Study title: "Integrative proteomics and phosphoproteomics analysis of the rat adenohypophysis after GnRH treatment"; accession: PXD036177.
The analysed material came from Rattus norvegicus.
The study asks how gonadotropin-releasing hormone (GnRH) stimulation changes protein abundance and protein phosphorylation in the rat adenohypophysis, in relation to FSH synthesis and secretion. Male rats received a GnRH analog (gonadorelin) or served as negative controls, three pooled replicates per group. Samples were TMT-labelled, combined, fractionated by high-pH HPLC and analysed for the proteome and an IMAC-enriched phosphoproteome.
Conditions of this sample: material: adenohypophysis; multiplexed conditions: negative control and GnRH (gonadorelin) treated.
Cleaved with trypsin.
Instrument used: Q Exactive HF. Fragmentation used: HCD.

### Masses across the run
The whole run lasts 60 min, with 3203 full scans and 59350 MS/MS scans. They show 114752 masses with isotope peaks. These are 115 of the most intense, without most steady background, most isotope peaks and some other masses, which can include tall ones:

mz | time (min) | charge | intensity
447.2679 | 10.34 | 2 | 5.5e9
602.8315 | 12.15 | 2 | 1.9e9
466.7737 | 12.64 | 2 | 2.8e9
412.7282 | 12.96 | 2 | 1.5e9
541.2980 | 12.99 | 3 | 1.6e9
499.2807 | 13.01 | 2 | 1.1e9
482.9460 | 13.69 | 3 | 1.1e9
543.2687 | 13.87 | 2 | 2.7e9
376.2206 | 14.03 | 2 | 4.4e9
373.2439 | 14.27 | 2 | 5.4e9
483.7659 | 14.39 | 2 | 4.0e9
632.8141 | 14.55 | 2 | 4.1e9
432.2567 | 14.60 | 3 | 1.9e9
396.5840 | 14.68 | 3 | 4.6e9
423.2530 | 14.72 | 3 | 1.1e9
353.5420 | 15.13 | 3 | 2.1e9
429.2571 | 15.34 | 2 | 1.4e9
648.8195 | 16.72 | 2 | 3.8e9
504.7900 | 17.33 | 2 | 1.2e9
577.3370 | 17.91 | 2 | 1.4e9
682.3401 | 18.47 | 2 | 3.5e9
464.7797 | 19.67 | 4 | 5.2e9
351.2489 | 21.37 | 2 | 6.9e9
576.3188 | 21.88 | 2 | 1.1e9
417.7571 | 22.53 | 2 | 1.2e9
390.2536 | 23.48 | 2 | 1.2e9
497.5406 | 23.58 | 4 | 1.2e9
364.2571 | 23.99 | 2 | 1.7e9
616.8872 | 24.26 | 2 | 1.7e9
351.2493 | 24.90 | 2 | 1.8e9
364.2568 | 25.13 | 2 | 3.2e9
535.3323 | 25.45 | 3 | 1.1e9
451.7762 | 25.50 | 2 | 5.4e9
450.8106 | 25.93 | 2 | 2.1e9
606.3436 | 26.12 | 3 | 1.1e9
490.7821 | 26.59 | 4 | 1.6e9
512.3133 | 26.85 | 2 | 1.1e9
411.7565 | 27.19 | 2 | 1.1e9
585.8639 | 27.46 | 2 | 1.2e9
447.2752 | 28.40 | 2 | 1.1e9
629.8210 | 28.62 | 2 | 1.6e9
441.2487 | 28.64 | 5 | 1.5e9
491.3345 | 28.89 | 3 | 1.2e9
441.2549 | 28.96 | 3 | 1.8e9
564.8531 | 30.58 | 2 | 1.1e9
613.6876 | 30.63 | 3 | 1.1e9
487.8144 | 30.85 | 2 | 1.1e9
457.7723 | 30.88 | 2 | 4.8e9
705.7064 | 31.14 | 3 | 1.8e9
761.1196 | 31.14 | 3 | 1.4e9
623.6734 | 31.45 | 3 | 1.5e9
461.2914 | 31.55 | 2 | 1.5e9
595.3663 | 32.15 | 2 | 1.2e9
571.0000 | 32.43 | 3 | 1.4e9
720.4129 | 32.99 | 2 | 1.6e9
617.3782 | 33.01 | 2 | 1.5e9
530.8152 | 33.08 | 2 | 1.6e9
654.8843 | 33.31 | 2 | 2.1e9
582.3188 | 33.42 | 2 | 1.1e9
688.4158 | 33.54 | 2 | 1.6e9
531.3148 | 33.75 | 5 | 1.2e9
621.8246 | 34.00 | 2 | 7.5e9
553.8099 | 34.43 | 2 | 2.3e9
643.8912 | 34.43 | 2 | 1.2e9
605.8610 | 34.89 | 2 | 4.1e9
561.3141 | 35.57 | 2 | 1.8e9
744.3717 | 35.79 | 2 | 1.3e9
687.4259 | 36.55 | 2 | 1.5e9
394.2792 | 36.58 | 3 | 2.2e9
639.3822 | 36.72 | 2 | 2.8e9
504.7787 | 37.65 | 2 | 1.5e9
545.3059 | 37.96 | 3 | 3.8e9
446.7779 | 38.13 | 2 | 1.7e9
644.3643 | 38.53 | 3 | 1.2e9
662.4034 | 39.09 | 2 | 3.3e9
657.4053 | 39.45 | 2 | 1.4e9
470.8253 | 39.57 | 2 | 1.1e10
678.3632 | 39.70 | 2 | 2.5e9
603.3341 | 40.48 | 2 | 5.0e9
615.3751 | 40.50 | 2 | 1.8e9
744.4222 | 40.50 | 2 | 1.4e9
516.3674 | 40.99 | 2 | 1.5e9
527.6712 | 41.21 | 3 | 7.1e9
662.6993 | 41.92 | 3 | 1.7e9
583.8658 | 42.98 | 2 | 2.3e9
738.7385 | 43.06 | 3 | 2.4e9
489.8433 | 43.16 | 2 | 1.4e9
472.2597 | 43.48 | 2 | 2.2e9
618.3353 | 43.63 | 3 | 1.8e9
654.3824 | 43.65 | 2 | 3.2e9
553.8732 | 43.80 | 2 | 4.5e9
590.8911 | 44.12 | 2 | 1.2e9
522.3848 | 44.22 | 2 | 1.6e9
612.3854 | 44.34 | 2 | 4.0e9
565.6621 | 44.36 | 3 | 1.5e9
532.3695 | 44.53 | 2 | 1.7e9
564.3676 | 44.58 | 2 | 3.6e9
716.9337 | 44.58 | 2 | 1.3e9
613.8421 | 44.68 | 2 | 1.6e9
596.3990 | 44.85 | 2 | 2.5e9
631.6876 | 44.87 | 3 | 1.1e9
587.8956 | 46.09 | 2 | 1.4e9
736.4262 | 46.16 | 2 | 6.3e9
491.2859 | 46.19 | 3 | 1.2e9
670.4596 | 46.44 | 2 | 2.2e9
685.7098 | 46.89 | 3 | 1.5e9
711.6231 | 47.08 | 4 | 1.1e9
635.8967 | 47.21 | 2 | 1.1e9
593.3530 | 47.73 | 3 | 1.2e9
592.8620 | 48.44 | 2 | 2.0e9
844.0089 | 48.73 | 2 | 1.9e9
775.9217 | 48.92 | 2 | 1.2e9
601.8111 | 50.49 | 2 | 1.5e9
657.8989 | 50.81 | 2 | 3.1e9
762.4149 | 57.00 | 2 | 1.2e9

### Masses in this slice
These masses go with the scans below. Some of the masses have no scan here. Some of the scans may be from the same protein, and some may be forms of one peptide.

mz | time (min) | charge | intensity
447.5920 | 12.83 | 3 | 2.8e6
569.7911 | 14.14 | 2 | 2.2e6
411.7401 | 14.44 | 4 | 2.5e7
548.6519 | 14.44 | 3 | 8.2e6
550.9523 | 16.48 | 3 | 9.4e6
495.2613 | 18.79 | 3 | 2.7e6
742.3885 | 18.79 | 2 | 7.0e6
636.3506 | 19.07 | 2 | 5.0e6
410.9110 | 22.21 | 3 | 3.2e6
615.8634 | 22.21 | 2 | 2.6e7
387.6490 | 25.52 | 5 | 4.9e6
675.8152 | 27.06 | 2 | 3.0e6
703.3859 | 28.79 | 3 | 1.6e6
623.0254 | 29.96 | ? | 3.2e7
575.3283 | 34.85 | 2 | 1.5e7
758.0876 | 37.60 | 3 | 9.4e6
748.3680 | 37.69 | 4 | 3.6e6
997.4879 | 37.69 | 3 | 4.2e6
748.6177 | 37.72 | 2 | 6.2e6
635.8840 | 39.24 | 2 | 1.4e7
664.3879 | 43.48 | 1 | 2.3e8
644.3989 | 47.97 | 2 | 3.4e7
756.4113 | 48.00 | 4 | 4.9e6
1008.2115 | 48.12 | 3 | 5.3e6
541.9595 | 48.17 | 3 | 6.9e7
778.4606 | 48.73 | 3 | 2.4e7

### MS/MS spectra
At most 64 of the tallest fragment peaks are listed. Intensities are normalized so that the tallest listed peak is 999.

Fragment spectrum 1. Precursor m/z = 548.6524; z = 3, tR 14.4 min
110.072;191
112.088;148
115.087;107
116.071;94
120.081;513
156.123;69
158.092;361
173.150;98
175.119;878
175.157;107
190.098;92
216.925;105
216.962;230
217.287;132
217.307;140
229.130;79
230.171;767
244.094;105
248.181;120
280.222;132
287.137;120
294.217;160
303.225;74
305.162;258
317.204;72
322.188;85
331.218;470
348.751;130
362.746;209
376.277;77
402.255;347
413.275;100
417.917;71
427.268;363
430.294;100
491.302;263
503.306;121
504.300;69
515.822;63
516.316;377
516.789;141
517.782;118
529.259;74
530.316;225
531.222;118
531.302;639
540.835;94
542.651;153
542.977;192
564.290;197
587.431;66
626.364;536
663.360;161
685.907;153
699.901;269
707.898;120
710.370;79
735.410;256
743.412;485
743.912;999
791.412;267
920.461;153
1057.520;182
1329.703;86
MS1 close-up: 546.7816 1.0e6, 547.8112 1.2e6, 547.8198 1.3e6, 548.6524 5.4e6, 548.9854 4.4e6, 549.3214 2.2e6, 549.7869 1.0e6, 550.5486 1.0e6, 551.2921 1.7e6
Peptide call: [TMT6plex]-K[TMT6plex]HEQVGNFAR
Match probability: 99%
Protein: Elongin-A (Eloa, Q63187)
Labelled peaks: {"175.119": "y1", "564.290": "y5", "663.360": "y6", "791.412": "y7", "920.461": "y8", "1057.520": "y9", "529.259": "y9++", "587.431": "b1", "294.217": "b1++", "362.746": "b2++", "427.268": "b3++", "491.302": "b4++", "540.835": "b5++", "626.364": "b7++", "699.901": "b8++", "735.410": "b9++", "158.092": "y1-NH3", "229.130": "y2-NH3", "542.651": "p-H2O+++", "542.977": "p-NH3+++", "110.072": "imm(H)", "112.088": "imm(R-NH3)", "120.081": "imm(F)", "230.171": "intact tag"}

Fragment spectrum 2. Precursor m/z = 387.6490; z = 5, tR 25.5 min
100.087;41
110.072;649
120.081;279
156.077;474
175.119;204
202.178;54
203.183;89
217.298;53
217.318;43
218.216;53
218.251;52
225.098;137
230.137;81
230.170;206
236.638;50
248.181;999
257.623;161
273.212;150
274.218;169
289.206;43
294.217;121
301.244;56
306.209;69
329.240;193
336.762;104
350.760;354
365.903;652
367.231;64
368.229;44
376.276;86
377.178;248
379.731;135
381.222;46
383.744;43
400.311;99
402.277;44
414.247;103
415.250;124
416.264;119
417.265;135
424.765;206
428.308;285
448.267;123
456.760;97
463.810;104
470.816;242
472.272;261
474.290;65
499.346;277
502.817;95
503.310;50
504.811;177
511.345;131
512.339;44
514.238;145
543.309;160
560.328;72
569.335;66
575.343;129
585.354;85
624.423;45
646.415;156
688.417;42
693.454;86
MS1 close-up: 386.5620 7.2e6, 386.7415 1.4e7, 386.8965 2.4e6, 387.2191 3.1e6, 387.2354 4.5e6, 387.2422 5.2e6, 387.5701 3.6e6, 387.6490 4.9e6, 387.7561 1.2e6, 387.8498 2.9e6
Peptide call: [TMT6plex]-K[TMT6plex]LPELERPHK[TMT6plex]
Match probability: 99%
Protein: Elongin-A (Eloa, Q63187)
Labelled peaks: {"376.276": "y1", "383.744": "y4++", "448.267": "y5++", "504.811": "y6++", "569.335": "y7++", "294.217": "b1++", "350.760": "b2++", "463.810": "b4++", "560.328": "y7-H2O++", "511.345": "b5-H2O++", "110.072": "imm(H)", "230.170": "intact tag"}

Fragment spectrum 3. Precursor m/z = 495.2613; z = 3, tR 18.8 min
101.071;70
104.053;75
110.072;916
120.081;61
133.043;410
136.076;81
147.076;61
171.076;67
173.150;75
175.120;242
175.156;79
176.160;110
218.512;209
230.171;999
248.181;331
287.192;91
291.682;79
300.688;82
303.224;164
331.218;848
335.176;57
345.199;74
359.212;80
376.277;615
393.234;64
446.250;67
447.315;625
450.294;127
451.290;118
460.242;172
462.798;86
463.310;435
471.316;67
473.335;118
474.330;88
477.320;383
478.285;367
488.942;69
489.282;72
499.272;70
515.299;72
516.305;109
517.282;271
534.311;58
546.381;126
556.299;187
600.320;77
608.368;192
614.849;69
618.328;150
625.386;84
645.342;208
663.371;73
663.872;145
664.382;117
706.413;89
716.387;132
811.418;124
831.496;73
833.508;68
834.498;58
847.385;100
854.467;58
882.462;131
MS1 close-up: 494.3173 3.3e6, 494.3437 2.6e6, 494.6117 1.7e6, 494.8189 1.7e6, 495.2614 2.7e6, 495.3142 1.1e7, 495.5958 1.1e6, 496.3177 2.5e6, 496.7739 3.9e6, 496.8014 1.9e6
Peptide call: [TMT6plex]-EASQAC[Carbamidomethyl]MTK[TMT6plex]
Match probability: 99%
Protein: Ankyrin 1 (Ank1, A0A8I5ZJ94)
Labelled peaks: {"376.277": "y1", "477.320": "y2", "608.368": "y3", "359.212": "b1", "517.282": "b3", "645.342": "b4", "716.387": "b5", "499.272": "b3-H2O", "331.218": "a1", "489.282": "a3", "101.071": "imm(Q)", "104.053": "imm(M)", "133.043": "imm(C(cam))", "230.171": "intact tag"}

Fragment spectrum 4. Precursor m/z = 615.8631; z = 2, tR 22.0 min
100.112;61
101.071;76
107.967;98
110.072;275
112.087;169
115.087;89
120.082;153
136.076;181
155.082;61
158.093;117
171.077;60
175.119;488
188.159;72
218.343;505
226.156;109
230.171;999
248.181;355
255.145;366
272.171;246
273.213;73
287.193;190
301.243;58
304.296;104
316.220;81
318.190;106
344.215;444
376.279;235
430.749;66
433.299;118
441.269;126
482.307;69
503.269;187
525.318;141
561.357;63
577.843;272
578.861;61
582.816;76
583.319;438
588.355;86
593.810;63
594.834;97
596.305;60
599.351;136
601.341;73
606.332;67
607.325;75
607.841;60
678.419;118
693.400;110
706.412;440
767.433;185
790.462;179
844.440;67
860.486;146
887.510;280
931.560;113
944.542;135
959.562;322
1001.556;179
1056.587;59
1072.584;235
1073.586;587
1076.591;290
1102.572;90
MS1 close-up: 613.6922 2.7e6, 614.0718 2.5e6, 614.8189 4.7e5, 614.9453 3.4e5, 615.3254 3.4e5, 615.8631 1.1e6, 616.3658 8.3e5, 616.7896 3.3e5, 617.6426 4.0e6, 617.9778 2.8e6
Peptide call: [TMT6plex]-GGPPPAPGVPR
Match probability: 99%
Protein: GTP-binding protein REM 2 (Rem2, Q9WTY2)
Labelled peaks: {"175.119": "y1", "272.171": "y2", "525.318": "y5", "693.400": "y7", "790.462": "y8", "887.510": "y9", "944.542": "y10", "287.193": "b1", "344.215": "b2", "441.269": "b3", "706.412": "b6", "860.486": "b8", "959.562": "b9", "158.093": "y1-NH3", "255.145": "y2-NH3", "316.220": "a2", "678.419": "a6", "931.560": "a9", "112.087": "imm(R-NH3)", "230.171": "intact tag"}

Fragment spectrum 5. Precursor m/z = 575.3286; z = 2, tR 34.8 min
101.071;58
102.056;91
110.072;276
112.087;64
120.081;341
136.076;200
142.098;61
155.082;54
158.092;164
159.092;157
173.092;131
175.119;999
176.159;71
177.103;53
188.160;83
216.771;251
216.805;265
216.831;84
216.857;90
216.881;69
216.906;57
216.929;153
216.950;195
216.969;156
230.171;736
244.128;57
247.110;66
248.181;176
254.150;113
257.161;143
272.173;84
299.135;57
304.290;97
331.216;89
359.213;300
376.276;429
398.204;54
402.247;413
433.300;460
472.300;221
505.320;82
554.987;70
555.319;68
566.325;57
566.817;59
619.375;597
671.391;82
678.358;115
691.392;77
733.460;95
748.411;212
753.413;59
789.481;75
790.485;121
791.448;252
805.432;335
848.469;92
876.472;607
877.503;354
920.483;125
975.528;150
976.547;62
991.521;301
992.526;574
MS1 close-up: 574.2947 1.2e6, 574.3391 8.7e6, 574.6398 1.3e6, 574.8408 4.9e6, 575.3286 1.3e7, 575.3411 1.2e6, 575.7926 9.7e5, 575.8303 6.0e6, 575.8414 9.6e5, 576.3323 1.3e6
Peptide call: [TMT6plex]-ELFEGAVR
Match probability: 99%
Protein: GTP-binding protein REM 2 (Rem2, Q9WTY2)
Labelled peaks: {"175.119": "y1", "402.247": "y4", "678.358": "y6", "791.448": "y7", "359.213": "b1", "472.300": "b2", "619.375": "b3", "748.411": "b4", "805.432": "b5", "876.472": "b6", "975.528": "b7", "158.092": "y1-NH3", "257.161": "y2-NH3", "331.216": "a1", "848.469": "a6", "566.325": "p-H2O++", "566.817": "p-NH3++", "102.056": "imm(E)", "112.087": "imm(R-NH3)", "120.081": "imm(F)", "230.171": "intact tag"}

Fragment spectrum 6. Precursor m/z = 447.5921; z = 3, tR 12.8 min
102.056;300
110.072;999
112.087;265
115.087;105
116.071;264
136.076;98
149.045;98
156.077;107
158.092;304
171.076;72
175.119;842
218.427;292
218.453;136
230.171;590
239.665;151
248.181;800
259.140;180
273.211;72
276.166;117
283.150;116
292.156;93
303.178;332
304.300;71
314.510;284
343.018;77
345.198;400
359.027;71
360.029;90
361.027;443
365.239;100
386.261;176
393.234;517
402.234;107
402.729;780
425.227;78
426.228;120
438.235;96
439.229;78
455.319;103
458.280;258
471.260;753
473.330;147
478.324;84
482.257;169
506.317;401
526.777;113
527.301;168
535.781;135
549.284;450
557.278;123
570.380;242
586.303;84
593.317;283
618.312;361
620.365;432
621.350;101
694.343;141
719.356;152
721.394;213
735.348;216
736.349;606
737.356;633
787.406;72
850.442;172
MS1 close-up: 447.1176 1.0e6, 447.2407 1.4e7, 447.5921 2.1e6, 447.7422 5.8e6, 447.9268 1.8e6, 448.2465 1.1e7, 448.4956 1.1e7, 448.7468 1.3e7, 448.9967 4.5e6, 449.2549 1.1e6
Peptide call: [TMT6plex]-DHTSTPK[TMT6plex]P
Match probability: 99%
Protein: Ankyrin 1 (Ank1, A0A8I5ZJ94)
Labelled peaks: {"116.071": "y1", "473.330": "y2", "570.380": "y3", "345.198": "b1", "482.257": "b2", "292.156": "b3++", "455.319": "y2-H2O", "283.150": "b3-H2O++", "110.072": "imm(H)", "230.171": "intact tag"}

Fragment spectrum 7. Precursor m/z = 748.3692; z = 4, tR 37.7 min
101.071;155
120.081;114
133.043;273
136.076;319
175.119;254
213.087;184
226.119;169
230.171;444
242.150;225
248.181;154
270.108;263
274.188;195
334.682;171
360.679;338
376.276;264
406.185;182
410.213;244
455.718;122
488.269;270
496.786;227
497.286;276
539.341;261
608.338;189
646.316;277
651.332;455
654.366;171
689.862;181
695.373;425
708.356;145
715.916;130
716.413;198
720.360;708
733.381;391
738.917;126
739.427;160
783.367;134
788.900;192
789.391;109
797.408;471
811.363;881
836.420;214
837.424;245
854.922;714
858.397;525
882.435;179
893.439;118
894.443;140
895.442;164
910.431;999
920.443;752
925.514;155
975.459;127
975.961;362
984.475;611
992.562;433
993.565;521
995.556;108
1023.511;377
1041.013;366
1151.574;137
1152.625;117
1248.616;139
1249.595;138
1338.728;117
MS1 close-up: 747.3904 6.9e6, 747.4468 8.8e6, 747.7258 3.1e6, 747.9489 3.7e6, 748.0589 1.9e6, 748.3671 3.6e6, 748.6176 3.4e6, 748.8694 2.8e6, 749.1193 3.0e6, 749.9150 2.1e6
Peptide call: [TMT6plex]-NGSYC[Carbamidomethyl]VLQMDQSYK[TMT6plex]PDENEVR
Match probability: 99%
Protein: Bifunctional purine biosynthesis protein ATIC (Atic, O35567)
Labelled peaks: {"175.119": "y1", "274.188": "y2", "646.316": "y5", "858.397": "y7", "608.338": "y8++", "689.862": "y9++", "733.381": "y10++", "797.408": "y11++", "854.922": "y12++", "920.443": "y13++", "984.475": "y14++", "1041.013": "y15++", "488.269": "b3", "651.332": "b4", "811.363": "b5", "910.431": "b6", "1023.511": "b7", "1151.574": "b8", "788.900": "y11-NH3++", "975.459": "y14-H2O++", "975.961": "y14-NH3++", "783.367": "a5", "882.435": "a6", "213.087": "int. PD", "242.150": "int. LQ", "101.071": "imm(Q)", "133.043": "imm(C(cam))", "136.076": "imm(Y)", "230.171": "intact tag"}

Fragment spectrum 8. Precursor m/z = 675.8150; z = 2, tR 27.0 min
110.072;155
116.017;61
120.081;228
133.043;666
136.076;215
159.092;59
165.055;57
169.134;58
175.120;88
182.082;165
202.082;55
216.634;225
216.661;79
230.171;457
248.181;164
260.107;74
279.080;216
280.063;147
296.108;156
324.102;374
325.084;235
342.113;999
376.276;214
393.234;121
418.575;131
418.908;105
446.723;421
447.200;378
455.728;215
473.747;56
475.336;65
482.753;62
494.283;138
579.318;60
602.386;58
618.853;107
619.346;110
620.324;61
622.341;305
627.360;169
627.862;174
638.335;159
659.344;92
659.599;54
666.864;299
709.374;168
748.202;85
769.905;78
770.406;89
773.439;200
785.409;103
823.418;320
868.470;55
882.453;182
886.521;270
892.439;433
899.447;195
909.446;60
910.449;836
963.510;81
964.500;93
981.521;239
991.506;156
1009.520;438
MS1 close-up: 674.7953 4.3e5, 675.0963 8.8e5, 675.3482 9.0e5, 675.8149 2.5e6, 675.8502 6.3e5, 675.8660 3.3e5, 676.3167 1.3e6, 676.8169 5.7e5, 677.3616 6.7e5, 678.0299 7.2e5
Peptide call: [TMT6plex]-YTQSNSVC[Carbamidomethyl]Y
Match probability: 99%
Protein: Bifunctional purine biosynthesis protein ATIC (Atic, O35567)
Labelled peaks: {"182.082": "y1", "342.113": "y2", "393.234": "b1", "494.283": "b2", "622.341": "b3", "709.374": "b4", "823.418": "b5", "910.449": "b6", "1009.520": "b7", "324.102": "y2-H2O", "892.439": "b6-H2O", "991.506": "b7-H2O", "882.453": "a6", "981.521": "a7", "133.043": "imm(C(cam))", "136.076": "imm(Y)", "230.171": "intact tag"}

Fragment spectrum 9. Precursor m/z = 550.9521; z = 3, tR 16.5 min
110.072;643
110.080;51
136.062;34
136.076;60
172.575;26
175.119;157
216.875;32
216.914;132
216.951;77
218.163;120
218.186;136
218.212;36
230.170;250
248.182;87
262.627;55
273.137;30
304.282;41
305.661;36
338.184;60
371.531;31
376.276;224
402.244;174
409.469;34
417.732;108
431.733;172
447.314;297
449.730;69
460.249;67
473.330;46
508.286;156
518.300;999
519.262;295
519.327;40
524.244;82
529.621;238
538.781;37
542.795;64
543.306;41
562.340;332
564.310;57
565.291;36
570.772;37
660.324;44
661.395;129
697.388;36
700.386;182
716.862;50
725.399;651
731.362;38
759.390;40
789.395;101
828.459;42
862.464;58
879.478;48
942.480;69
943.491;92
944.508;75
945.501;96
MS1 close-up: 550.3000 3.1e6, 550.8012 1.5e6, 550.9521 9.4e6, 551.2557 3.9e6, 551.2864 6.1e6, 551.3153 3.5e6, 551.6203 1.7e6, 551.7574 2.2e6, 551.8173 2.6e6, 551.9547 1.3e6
Peptide call: no confident match

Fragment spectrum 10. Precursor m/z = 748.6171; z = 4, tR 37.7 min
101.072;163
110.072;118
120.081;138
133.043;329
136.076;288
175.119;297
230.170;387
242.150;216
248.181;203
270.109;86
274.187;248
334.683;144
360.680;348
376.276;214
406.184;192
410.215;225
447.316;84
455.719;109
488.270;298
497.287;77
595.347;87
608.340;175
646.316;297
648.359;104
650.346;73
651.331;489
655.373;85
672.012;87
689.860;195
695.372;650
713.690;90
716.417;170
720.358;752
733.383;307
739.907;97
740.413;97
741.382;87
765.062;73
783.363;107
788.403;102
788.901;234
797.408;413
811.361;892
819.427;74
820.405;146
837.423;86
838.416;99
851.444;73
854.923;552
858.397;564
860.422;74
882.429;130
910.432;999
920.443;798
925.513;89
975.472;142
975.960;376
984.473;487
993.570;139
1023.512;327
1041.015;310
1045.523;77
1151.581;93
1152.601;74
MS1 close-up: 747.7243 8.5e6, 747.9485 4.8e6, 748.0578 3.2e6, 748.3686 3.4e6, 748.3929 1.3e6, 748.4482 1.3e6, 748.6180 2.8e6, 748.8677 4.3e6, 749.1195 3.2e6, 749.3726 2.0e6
Peptide call: [TMT6plex]-NGSYC[Carbamidomethyl]VLQMDQSYK[TMT6plex]PDENEVR via the M+1 peak
Match probability: 99%
Protein: Bifunctional purine biosynthesis protein ATIC (Atic, O35567)
Labelled peaks: {"175.119": "y1", "274.187": "y2", "646.316": "y5", "858.397": "y7", "689.860": "y9++", "733.383": "y10++", "797.408": "y11++", "854.923": "y12++", "920.443": "y13++", "984.473": "y14++", "1041.015": "y15++", "488.270": "b3", "651.331": "b4", "811.361": "b5", "910.432": "b6", "1023.512": "b7", "1151.581": "b8", "788.403": "y11-H2O++", "788.901": "y11-NH3++", "975.472": "y14-H2O++", "975.960": "y14-NH3++", "783.363": "a5", "242.150": "int. LQ", "101.072": "imm(Q)", "133.043": "imm(C(cam))", "136.076": "imm(Y)", "230.170": "intact tag"}

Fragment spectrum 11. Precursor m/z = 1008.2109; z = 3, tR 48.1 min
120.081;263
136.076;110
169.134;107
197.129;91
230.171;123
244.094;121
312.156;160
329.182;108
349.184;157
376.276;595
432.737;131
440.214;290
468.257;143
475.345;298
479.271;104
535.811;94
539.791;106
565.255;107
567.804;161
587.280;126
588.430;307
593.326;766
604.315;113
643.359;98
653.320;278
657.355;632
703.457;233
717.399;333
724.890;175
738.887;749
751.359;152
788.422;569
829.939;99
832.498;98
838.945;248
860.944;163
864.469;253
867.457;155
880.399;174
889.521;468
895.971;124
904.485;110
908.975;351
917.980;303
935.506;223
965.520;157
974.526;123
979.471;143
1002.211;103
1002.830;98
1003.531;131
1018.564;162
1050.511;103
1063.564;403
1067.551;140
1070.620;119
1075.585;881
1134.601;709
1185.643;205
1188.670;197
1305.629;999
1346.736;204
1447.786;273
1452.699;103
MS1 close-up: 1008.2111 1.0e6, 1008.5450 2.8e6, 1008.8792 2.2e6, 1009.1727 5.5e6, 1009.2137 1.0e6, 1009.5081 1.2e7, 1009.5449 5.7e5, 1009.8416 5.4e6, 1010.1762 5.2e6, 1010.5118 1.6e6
Peptide call: [TMT6plex]-RAEVSNAIDQYVTGTIGEGEDLVK[TMT6plex]
Match probability: 99%
Protein: Bifunctional purine biosynthesis protein ATIC (Atic, O35567)
Labelled peaks: {"376.276": "y1", "475.345": "y2", "588.430": "y3", "703.457": "y4", "832.498": "y5", "889.521": "y6", "1018.564": "y7", "1075.585": "y8", "1188.670": "y9", "1346.736": "y11", "1447.786": "y12", "479.271": "b7++", "1070.620": "b8", "535.811": "b8++", "1185.643": "b9", "593.326": "b9++", "657.355": "b10++", "738.887": "b11++", "788.422": "b12++", "838.945": "b13++", "867.457": "b14++", "917.980": "b15++", "974.526": "b16++", "1067.551": "b18++", "829.939": "b13-H2O++", "908.975": "b15-H2O++", "965.520": "b16-H2O++", "1002.211": "p-H2O+++", "244.094": "int. DQ", "329.182": "int. GTIG", "136.076": "imm(Y)", "230.171": "intact tag"}
Likely co-fragmented peptide: [TMT6plex]-TSGELFAQAPVDQFPGTAVESVTDSSR (3+, m/z 1009.17): y3 349.184, y5 565.255, b4 604.315, b5 717.399, y7 751.359, b6 864.469, y8 880.399, b7 935.506, y9 979.471, y10 1050.511, b8 1063.564, b9 1134.601, y13 1305.629, y14 1452.699

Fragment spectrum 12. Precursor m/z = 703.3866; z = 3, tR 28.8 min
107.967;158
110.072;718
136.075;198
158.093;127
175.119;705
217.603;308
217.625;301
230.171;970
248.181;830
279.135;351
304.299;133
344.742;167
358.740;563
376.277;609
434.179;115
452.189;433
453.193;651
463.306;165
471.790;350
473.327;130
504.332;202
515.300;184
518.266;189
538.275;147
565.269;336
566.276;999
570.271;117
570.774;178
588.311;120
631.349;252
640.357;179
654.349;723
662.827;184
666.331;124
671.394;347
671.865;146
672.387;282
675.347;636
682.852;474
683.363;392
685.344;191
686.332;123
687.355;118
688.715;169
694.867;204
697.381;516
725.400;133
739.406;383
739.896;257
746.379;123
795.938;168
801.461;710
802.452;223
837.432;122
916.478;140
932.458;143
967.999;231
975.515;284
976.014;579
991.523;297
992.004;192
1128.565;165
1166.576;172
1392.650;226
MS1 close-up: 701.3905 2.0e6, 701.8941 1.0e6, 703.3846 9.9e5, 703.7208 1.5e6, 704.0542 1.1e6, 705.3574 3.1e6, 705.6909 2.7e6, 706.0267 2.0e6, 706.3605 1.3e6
Peptide call: [TMT6plex]-K[TMT6plex]EPESYDGIITNQR
Match probability: 99%
Protein: Laccase domain containing 1 (Lacc1, A0ABK0LVZ9)
Labelled peaks: {"175.119": "y1", "518.266": "y4", "631.349": "y5", "801.461": "y7", "916.478": "y8", "1166.576": "y10", "1392.650": "y12", "358.740": "b2++", "471.790": "b4++", "515.300": "b5++", "654.349": "b7++", "682.852": "b8++", "739.406": "b9++", "795.938": "b10++", "158.093": "y1-NH3", "588.311": "b6-NH3++", "697.381": "p-H2O+++", "136.075": "imm(Y)", "230.171": "intact tag"}

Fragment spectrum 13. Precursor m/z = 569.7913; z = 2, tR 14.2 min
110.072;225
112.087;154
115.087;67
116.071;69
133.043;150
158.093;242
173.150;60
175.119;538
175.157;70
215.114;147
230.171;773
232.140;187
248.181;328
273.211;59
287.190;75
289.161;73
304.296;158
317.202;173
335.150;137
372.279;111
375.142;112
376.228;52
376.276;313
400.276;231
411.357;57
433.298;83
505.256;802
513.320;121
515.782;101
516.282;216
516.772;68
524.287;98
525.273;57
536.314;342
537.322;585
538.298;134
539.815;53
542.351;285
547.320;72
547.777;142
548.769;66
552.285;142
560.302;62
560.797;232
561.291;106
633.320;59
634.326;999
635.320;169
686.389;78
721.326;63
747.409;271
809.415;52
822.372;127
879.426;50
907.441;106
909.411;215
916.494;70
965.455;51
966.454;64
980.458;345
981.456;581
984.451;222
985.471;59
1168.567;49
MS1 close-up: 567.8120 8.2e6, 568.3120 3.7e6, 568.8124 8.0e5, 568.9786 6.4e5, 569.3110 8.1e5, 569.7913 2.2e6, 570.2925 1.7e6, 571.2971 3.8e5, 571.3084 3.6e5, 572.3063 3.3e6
Peptide call: [TMT6plex]-STTDLC[Carbamidomethyl]GR
Match probability: 99%
Protein: Mitochondrial tRNA methylthiotransferase CDK5RAP1 (Cdk5rap1, Q9JLH6)
Labelled peaks: {"175.119": "y1", "232.140": "y2", "505.256": "y4", "721.326": "y6", "822.372": "y7", "317.202": "b1", "634.326": "b4", "747.409": "b5", "907.441": "b6", "158.093": "y1-NH3", "215.114": "y2-NH3", "375.142": "y3-NH3", "112.087": "imm(R-NH3)", "133.043": "imm(C(cam))", "230.171": "intact tag"}

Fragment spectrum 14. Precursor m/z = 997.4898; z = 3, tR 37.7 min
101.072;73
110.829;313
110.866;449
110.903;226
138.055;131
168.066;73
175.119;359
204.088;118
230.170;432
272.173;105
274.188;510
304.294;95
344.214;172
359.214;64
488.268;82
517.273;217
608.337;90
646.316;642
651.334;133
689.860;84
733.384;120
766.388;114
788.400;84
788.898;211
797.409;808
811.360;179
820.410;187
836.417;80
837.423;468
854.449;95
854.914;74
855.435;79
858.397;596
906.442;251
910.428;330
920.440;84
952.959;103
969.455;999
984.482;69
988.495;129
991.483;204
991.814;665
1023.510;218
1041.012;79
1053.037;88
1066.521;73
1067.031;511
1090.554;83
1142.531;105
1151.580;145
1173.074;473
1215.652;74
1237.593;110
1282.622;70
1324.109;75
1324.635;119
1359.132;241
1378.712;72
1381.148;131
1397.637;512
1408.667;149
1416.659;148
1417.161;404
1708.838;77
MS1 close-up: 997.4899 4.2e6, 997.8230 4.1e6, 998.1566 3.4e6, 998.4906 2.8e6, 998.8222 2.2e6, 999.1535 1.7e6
The same neutral mass as scan 7, in a different charge state and at about the same time. Shared peaks include scan 7's y8++, y9++, y10++, y11++, y12++, y13++, y14++ and y15++.
Peptide call: [TMT6plex]-NGSYC[Carbamidomethyl]VLQMDQSYK[TMT6plex]PDENEVR
Match probability: 99%
Protein: Bifunctional purine biosynthesis protein ATIC (Atic, O35567)
Labelled peaks: {"175.119": "y1", "274.188": "y2", "517.273": "y4", "646.316": "y5", "858.397": "y7", "1215.652": "y8", "608.337": "y8++", "1378.712": "y9", "689.860": "y9++", "733.384": "y10++", "797.409": "y11++", "1708.838": "y12", "854.914": "y12++", "920.440": "y13++", "984.482": "y14++", "1041.012": "y15++", "1090.554": "y16++", "1324.109": "y20++", "344.214": "b1", "488.268": "b3", "651.334": "b4", "811.360": "b5", "910.428": "b6", "1023.510": "b7", "1151.580": "b8", "1282.622": "b9", "1397.637": "b10", "1067.031": "b14++", "1173.074": "b16++", "1237.593": "b17++", "1359.132": "b19++", "1408.667": "b20++", "788.400": "y11-H2O++", "788.898": "y11-NH3++", "991.483": "p-H2O+++", "991.814": "p-NH3+++", "101.072": "imm(Q)", "230.170": "intact tag"}

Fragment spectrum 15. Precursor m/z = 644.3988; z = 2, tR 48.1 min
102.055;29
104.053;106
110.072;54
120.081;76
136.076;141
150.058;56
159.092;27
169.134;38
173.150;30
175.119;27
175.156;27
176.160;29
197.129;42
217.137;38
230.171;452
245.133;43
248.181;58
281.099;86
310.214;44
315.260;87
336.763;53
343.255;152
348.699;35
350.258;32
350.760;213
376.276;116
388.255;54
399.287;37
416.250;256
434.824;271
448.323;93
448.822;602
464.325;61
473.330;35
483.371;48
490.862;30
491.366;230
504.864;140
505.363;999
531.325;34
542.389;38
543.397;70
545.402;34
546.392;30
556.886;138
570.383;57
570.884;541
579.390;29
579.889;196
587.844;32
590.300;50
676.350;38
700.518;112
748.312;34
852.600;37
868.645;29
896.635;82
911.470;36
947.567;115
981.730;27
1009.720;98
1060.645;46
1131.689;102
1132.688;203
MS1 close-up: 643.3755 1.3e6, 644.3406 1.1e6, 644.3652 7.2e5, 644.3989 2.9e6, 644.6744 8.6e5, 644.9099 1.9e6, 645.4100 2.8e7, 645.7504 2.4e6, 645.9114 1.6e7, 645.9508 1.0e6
Peptide call: unknown

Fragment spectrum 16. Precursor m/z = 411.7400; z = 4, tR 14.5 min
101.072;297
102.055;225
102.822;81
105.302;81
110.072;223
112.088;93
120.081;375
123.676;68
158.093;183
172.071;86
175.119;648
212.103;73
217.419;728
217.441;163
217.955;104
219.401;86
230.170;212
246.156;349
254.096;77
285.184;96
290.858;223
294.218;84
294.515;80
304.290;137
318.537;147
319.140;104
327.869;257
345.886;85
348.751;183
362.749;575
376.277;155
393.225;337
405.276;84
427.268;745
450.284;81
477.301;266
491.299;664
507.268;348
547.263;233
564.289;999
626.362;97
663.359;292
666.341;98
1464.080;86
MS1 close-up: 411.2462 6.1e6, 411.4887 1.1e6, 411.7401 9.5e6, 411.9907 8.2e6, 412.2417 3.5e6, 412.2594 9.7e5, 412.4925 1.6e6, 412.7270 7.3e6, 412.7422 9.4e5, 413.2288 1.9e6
Same neutral mass as scan 1, in a different charge state and at about the same time. Recurring here: that scan's b1++, b2++, b3++, b4++, b7++, y1, y5 and y6.
Peptide call: [TMT6plex]-K[TMT6plex]HEQVGNFAR
Match probability: 99%
Protein: Elongin-A (Eloa, Q63187)
Labelled peaks: {"175.119": "y1", "246.156": "y2", "393.225": "y3", "507.268": "y4", "564.289": "y5", "663.359": "y6", "294.218": "b1++", "362.749": "b2++", "427.268": "b3++", "285.184": "b3+++", "491.299": "b4++", "327.869": "b4+++", "626.362": "b7++", "158.093": "y1-NH3", "547.263": "y5-NH3", "172.071": "int. GN", "319.140": "int. GNF", "101.072": "imm(Q)", "102.055": "imm(E)", "110.072": "imm(H)", "112.088": "imm(R-NH3)", "120.081": "imm(F)", "230.170": "intact tag"}

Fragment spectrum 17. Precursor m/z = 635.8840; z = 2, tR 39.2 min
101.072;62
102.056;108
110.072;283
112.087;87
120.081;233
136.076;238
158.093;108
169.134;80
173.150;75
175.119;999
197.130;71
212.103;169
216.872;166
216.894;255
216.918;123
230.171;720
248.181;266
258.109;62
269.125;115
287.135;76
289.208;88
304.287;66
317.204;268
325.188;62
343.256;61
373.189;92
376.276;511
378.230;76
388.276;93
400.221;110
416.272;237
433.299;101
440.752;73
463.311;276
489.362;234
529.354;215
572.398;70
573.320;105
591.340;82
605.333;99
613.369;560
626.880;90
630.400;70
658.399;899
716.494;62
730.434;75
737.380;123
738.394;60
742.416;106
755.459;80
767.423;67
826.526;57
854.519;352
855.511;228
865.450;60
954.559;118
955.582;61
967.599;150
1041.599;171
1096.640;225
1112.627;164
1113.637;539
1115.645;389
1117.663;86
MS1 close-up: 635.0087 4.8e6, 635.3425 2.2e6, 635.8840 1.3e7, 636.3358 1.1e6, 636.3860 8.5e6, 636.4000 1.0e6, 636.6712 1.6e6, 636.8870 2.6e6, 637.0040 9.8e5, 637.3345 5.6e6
Peptide call: [TMT6plex]-SVLEPVLER
Match probability: 99%
Protein: Elongin-A (Eloa, Q63187)
Labelled peaks: {"175.119": "y1", "613.369": "y5", "742.416": "y6", "954.559": "y8", "317.204": "b1", "416.272": "b2", "529.354": "b3", "658.399": "b4", "755.459": "b5", "854.519": "b6", "967.599": "b7", "1096.640": "b8", "158.093": "y1-NH3", "287.135": "y2-NH3", "400.221": "y3-NH3", "289.208": "a1", "388.276": "a2", "630.400": "a4", "826.526": "a6", "626.880": "p-H2O++", "102.056": "imm(E)", "112.087": "imm(R-NH3)", "230.171": "intact tag"}

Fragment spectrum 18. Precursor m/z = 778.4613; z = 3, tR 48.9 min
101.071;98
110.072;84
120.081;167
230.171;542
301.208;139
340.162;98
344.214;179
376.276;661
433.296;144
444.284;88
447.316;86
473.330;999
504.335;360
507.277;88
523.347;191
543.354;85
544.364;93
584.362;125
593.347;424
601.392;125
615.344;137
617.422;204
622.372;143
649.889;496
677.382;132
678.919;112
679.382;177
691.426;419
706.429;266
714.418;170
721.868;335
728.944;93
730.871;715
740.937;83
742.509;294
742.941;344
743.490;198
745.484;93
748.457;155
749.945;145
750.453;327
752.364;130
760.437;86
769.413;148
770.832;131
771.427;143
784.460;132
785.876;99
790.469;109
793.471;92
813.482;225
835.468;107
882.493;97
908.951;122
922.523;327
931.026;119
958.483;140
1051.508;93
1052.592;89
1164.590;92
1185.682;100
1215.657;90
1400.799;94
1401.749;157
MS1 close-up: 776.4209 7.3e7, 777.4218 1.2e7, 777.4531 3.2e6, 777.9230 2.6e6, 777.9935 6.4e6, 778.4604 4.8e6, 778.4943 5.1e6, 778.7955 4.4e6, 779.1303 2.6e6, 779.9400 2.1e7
Peptide call: [TMT6plex]-YRPLPSLELISSFQPK[TMT6plex]
Match probability: 99%
Protein: Elongin-A (Eloa, Q63187)
Labelled peaks: {"376.276": "y1", "473.330": "y2", "601.392": "y3", "748.457": "y4", "922.523": "y6", "1185.682": "b8", "593.347": "b8++", "649.889": "b9++", "706.429": "b10++", "749.945": "b11++", "931.026": "b14++", "584.362": "y3-NH3", "740.937": "b11-H2O++", "784.460": "b12-H2O++", "101.071": "imm(Q)", "120.081": "imm(F)", "230.171": "intact tag"}

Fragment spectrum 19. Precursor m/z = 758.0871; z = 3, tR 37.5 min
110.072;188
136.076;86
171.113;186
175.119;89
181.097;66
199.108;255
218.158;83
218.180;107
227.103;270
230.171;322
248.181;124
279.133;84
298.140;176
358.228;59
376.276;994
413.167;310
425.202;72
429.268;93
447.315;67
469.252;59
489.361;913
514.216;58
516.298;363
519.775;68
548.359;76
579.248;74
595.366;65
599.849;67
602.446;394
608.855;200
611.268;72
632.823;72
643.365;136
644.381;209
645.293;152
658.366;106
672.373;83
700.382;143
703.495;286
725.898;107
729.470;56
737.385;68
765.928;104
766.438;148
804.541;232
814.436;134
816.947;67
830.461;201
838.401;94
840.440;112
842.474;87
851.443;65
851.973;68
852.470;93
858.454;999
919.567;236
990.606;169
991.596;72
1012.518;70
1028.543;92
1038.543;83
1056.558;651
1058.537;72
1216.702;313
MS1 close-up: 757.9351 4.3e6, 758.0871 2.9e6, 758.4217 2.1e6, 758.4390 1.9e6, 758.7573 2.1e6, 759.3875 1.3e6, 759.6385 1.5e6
Peptide call: [TMT6plex]-QASPSGTPTPEADTTLLK[TMT6plex]
Match probability: 99%
Protein: GTP-binding protein REM 2 (Rem2, Q9WTY2)
Labelled peaks: {"376.276": "y1", "489.361": "y2", "602.446": "y3", "703.495": "y4", "804.541": "y5", "919.567": "y6", "990.606": "y7", "1216.702": "y9", "608.855": "y9++", "830.461": "y14++", "358.228": "b1", "429.268": "b2", "516.298": "b3", "700.382": "b5", "858.454": "b7", "1056.558": "b9", "599.849": "y9-H2O++", "840.440": "b7-H2O", "1038.543": "b9-H2O", "171.113": "int. TP-CO", "181.097": "int. TP-H2O", "199.108": "int. TP", "227.103": "int. PE", "298.140": "int. PEA", "413.167": "int. PEAD", "425.202": "int. PTPE", "514.216": "int. PEADT", "611.268": "int. PTPEAD", "230.171": "intact tag"}

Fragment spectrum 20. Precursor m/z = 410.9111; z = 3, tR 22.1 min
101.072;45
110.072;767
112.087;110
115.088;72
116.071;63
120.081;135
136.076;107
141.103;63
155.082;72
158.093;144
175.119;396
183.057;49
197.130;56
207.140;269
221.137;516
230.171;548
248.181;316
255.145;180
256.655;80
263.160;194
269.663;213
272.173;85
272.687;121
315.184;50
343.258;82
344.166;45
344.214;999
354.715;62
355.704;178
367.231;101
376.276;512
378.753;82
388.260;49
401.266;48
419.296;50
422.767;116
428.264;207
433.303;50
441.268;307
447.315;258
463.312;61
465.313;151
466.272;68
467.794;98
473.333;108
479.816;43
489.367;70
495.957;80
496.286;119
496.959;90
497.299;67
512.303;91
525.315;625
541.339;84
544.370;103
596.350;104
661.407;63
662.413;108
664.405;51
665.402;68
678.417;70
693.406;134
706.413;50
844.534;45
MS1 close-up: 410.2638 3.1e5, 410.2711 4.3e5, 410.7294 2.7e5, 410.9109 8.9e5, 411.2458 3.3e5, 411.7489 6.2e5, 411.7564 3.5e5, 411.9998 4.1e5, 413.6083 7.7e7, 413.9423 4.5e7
Same neutral mass as scan 4, in a different charge state and at about the same time. Shared peaks include scan 4's b2, b3, b6, y1, y2, y5 and y7.
Peptide call: [TMT6plex]-GGPPPAPGVPR
Match probability: 99%
Protein: GTP-binding protein REM 2 (Rem2, Q9WTY2)
Labelled peaks: {"175.119": "y1", "272.173": "y2", "428.264": "y4", "525.315": "y5", "263.160": "y5++", "596.350": "y6", "693.406": "y7", "344.214": "b2", "441.268": "b3", "706.413": "b6", "158.093": "y1-NH3", "255.145": "y2-NH3", "678.417": "a6", "112.087": "imm(R-NH3)", "230.171": "intact tag"}

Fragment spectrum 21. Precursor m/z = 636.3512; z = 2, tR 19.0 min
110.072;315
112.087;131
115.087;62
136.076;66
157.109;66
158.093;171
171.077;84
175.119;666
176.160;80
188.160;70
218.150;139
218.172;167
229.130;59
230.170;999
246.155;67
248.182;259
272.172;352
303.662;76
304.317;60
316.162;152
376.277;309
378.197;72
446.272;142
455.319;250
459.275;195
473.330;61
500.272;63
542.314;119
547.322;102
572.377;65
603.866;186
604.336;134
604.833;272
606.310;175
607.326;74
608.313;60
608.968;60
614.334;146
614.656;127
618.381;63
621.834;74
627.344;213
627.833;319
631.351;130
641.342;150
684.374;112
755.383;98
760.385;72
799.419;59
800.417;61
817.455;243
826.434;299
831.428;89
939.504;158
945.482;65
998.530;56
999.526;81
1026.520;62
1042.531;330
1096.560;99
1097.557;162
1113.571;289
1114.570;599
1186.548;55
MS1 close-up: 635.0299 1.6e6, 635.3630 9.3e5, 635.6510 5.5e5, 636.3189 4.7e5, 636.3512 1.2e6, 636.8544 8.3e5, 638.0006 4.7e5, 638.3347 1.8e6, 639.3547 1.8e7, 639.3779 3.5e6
Peptide call: [TMT6plex]-PNAENAISAR
Match probability: 99%
Protein: Putative phospholipase B-like 2 (Plbd2, Q4QQW8)
Labelled peaks: {"175.119": "y1", "246.155": "y2", "446.272": "y4", "631.351": "y6", "760.385": "y7", "831.428": "y8", "945.482": "y9", "641.342": "b4", "755.383": "b5", "826.434": "b6", "939.504": "b7", "157.109": "y1-H2O", "158.093": "y1-NH3", "229.130": "y2-NH3", "316.162": "y3-NH3", "614.334": "y6-NH3", "627.344": "p-H2O++", "627.833": "p-NH3++", "112.087": "imm(R-NH3)", "230.170": "intact tag"}

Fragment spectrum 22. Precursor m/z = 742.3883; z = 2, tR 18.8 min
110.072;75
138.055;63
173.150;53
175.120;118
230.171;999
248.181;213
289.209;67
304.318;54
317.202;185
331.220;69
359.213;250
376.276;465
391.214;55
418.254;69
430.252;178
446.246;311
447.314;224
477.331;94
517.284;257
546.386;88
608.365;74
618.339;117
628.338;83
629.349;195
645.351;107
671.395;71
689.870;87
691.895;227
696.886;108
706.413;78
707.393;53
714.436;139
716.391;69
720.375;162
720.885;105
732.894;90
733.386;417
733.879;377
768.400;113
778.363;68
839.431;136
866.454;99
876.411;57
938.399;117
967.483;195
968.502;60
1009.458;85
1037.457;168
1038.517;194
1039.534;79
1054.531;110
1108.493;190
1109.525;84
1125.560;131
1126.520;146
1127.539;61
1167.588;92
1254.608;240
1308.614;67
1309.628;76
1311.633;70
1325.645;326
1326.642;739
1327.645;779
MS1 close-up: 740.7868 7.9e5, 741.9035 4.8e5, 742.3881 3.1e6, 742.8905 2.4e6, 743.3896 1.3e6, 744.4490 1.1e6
The same neutral mass as scan 3, at another charge and at about the same time. Recurring here: scan 3's b1, b3, b4, b5, y1, y2 and y3.
Peptide call: [TMT6plex]-EASQAC[Carbamidomethyl]MTK[TMT6plex]
Match probability: 99%
Protein: Ankyrin 1 (Ank1, A0A8I5ZJ94)
Labelled peaks: {"376.276": "y1", "477.331": "y2", "608.365": "y3", "768.400": "y4", "839.431": "y5", "967.483": "y6", "1054.531": "y7", "1125.560": "y8", "359.213": "b1", "430.252": "b2", "517.284": "b3", "645.351": "b4", "716.391": "b5", "876.411": "b6", "1108.493": "b8", "331.220": "a1", "733.386": "p-H2O++", "733.879": "p-NH3++", "230.171": "intact tag"}

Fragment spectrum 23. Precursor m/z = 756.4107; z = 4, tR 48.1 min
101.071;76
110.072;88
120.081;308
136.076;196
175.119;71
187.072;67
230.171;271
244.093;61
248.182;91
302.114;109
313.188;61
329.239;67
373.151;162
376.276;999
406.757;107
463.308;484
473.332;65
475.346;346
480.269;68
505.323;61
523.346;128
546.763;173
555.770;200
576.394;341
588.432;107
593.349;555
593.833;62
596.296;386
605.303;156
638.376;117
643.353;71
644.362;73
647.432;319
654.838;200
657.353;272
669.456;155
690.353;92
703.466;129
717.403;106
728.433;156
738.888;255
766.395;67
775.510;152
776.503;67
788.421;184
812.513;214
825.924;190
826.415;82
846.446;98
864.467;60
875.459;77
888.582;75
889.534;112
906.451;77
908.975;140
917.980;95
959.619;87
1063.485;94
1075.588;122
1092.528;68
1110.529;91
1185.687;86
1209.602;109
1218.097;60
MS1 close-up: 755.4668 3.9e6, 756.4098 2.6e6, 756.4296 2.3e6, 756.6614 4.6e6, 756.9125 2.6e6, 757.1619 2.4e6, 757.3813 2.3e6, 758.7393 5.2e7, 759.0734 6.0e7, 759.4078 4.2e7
Same neutral mass as scan 11, in a different charge state and at about the same time. Shared peaks include scan 11's b11++, b12++, b15++, y1, y2, y3, y4 and y8.
Peptide call: [TMT6plex]-RAEVSNAIDQYVTGTIGEGEDLVK[TMT6plex]
Match probability: 90%
Protein: Bifunctional purine biosynthesis protein ATIC (Atic, O35567)
Labelled peaks: {"376.276": "y1", "475.346": "y2", "588.432": "y3", "703.466": "y4", "1075.588": "y8", "657.353": "b10++", "738.888": "b11++", "788.421": "b12++", "917.980": "b15++", "1218.097": "b21++", "908.975": "b15-H2O++", "1209.602": "b21-NH3++", "244.093": "int. GEG", "101.071": "imm(Q)", "136.076": "imm(Y)", "230.171": "intact tag"}

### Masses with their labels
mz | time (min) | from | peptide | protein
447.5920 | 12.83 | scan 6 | [TMT6plex]-DHTSTPK[TMT6plex]P | Ank1
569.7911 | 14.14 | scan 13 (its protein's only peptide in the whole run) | [TMT6plex]-STTDLC[Carbamidomethyl]GR | Cdk5rap1 (rests on one peptide)
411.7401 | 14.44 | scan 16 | [TMT6plex]-K[TMT6plex]HEQVGNFAR | Eloa
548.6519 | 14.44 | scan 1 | [TMT6plex]-K[TMT6plex]HEQVGNFAR | Eloa
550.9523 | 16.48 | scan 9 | unassigned | -
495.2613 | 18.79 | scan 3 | [TMT6plex]-EASQAC[Carbamidomethyl]MTK[TMT6plex] | Ank1
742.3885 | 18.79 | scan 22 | [TMT6plex]-EASQAC[Carbamidomethyl]MTK[TMT6plex] | Ank1
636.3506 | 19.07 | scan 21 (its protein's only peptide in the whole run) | [TMT6plex]-PNAENAISAR | Plbd2 (rests on one peptide)
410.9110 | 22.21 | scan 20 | [TMT6plex]-GGPPPAPGVPR | Rem2
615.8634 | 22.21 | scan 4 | [TMT6plex]-GGPPPAPGVPR | Rem2
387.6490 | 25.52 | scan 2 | [TMT6plex]-K[TMT6plex]LPELERPHK[TMT6plex] | Eloa
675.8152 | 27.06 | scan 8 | [TMT6plex]-YTQSNSVC[Carbamidomethyl]Y | Atic
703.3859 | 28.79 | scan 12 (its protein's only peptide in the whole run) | [TMT6plex]-K[TMT6plex]EPESYDGIITNQR | Lacc1 (rests on one peptide)
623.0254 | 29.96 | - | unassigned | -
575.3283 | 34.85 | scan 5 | [TMT6plex]-ELFEGAVR | Rem2
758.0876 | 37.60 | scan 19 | [TMT6plex]-QASPSGTPTPEADTTLLK[TMT6plex] | Rem2
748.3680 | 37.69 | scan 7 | [TMT6plex]-NGSYC[Carbamidomethyl]VLQMDQSYK[TMT6plex]PDENEVR | Atic
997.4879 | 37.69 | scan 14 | [TMT6plex]-NGSYC[Carbamidomethyl]VLQMDQSYK[TMT6plex]PDENEVR | Atic
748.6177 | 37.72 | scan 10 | [TMT6plex]-NGSYC[Carbamidomethyl]VLQMDQSYK[TMT6plex]PDENEVR via the M+1 peak | Atic
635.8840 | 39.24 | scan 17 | [TMT6plex]-SVLEPVLER | Eloa
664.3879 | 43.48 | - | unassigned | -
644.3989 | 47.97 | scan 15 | unassigned | -
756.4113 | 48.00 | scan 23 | [TMT6plex]-RAEVSNAIDQYVTGTIGEGEDLVK[TMT6plex] | Atic
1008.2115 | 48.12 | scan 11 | [TMT6plex]-RAEVSNAIDQYVTGTIGEGEDLVK[TMT6plex] | Atic
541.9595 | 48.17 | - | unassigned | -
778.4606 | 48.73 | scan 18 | [TMT6plex]-YRPLPSLELISSFQPK[TMT6plex] | Eloa

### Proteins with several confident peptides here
- Scans 1, 2, 16, 17 and 18: 4 peptides of Elongin-A (Eloa, Q63187). These scans cover residues 57-66, 135-144, 494-509 and 574-582 of its 773 residues.
- Scans 3, 6 and 22: 2 peptides of Ankyrin 1 (Ank1, A0A8I5ZJ94). These scans cover residues 559-567 and 1901-1908 of its 1908 residues.
- Scans 4, 5, 19 and 20: 3 peptides of GTP-binding protein REM 2 (Rem2, Q9WTY2). These scans cover residues 25-42, 55-65 and 269-276 of its 341 residues.
- Scans 7, 8, 10, 11, 14 and 23: 3 peptides of Bifunctional purine biosynthesis protein ATIC (Atic, O35567). These scans cover residues 359-379, 427-435 and 484-507 of its 592 residues.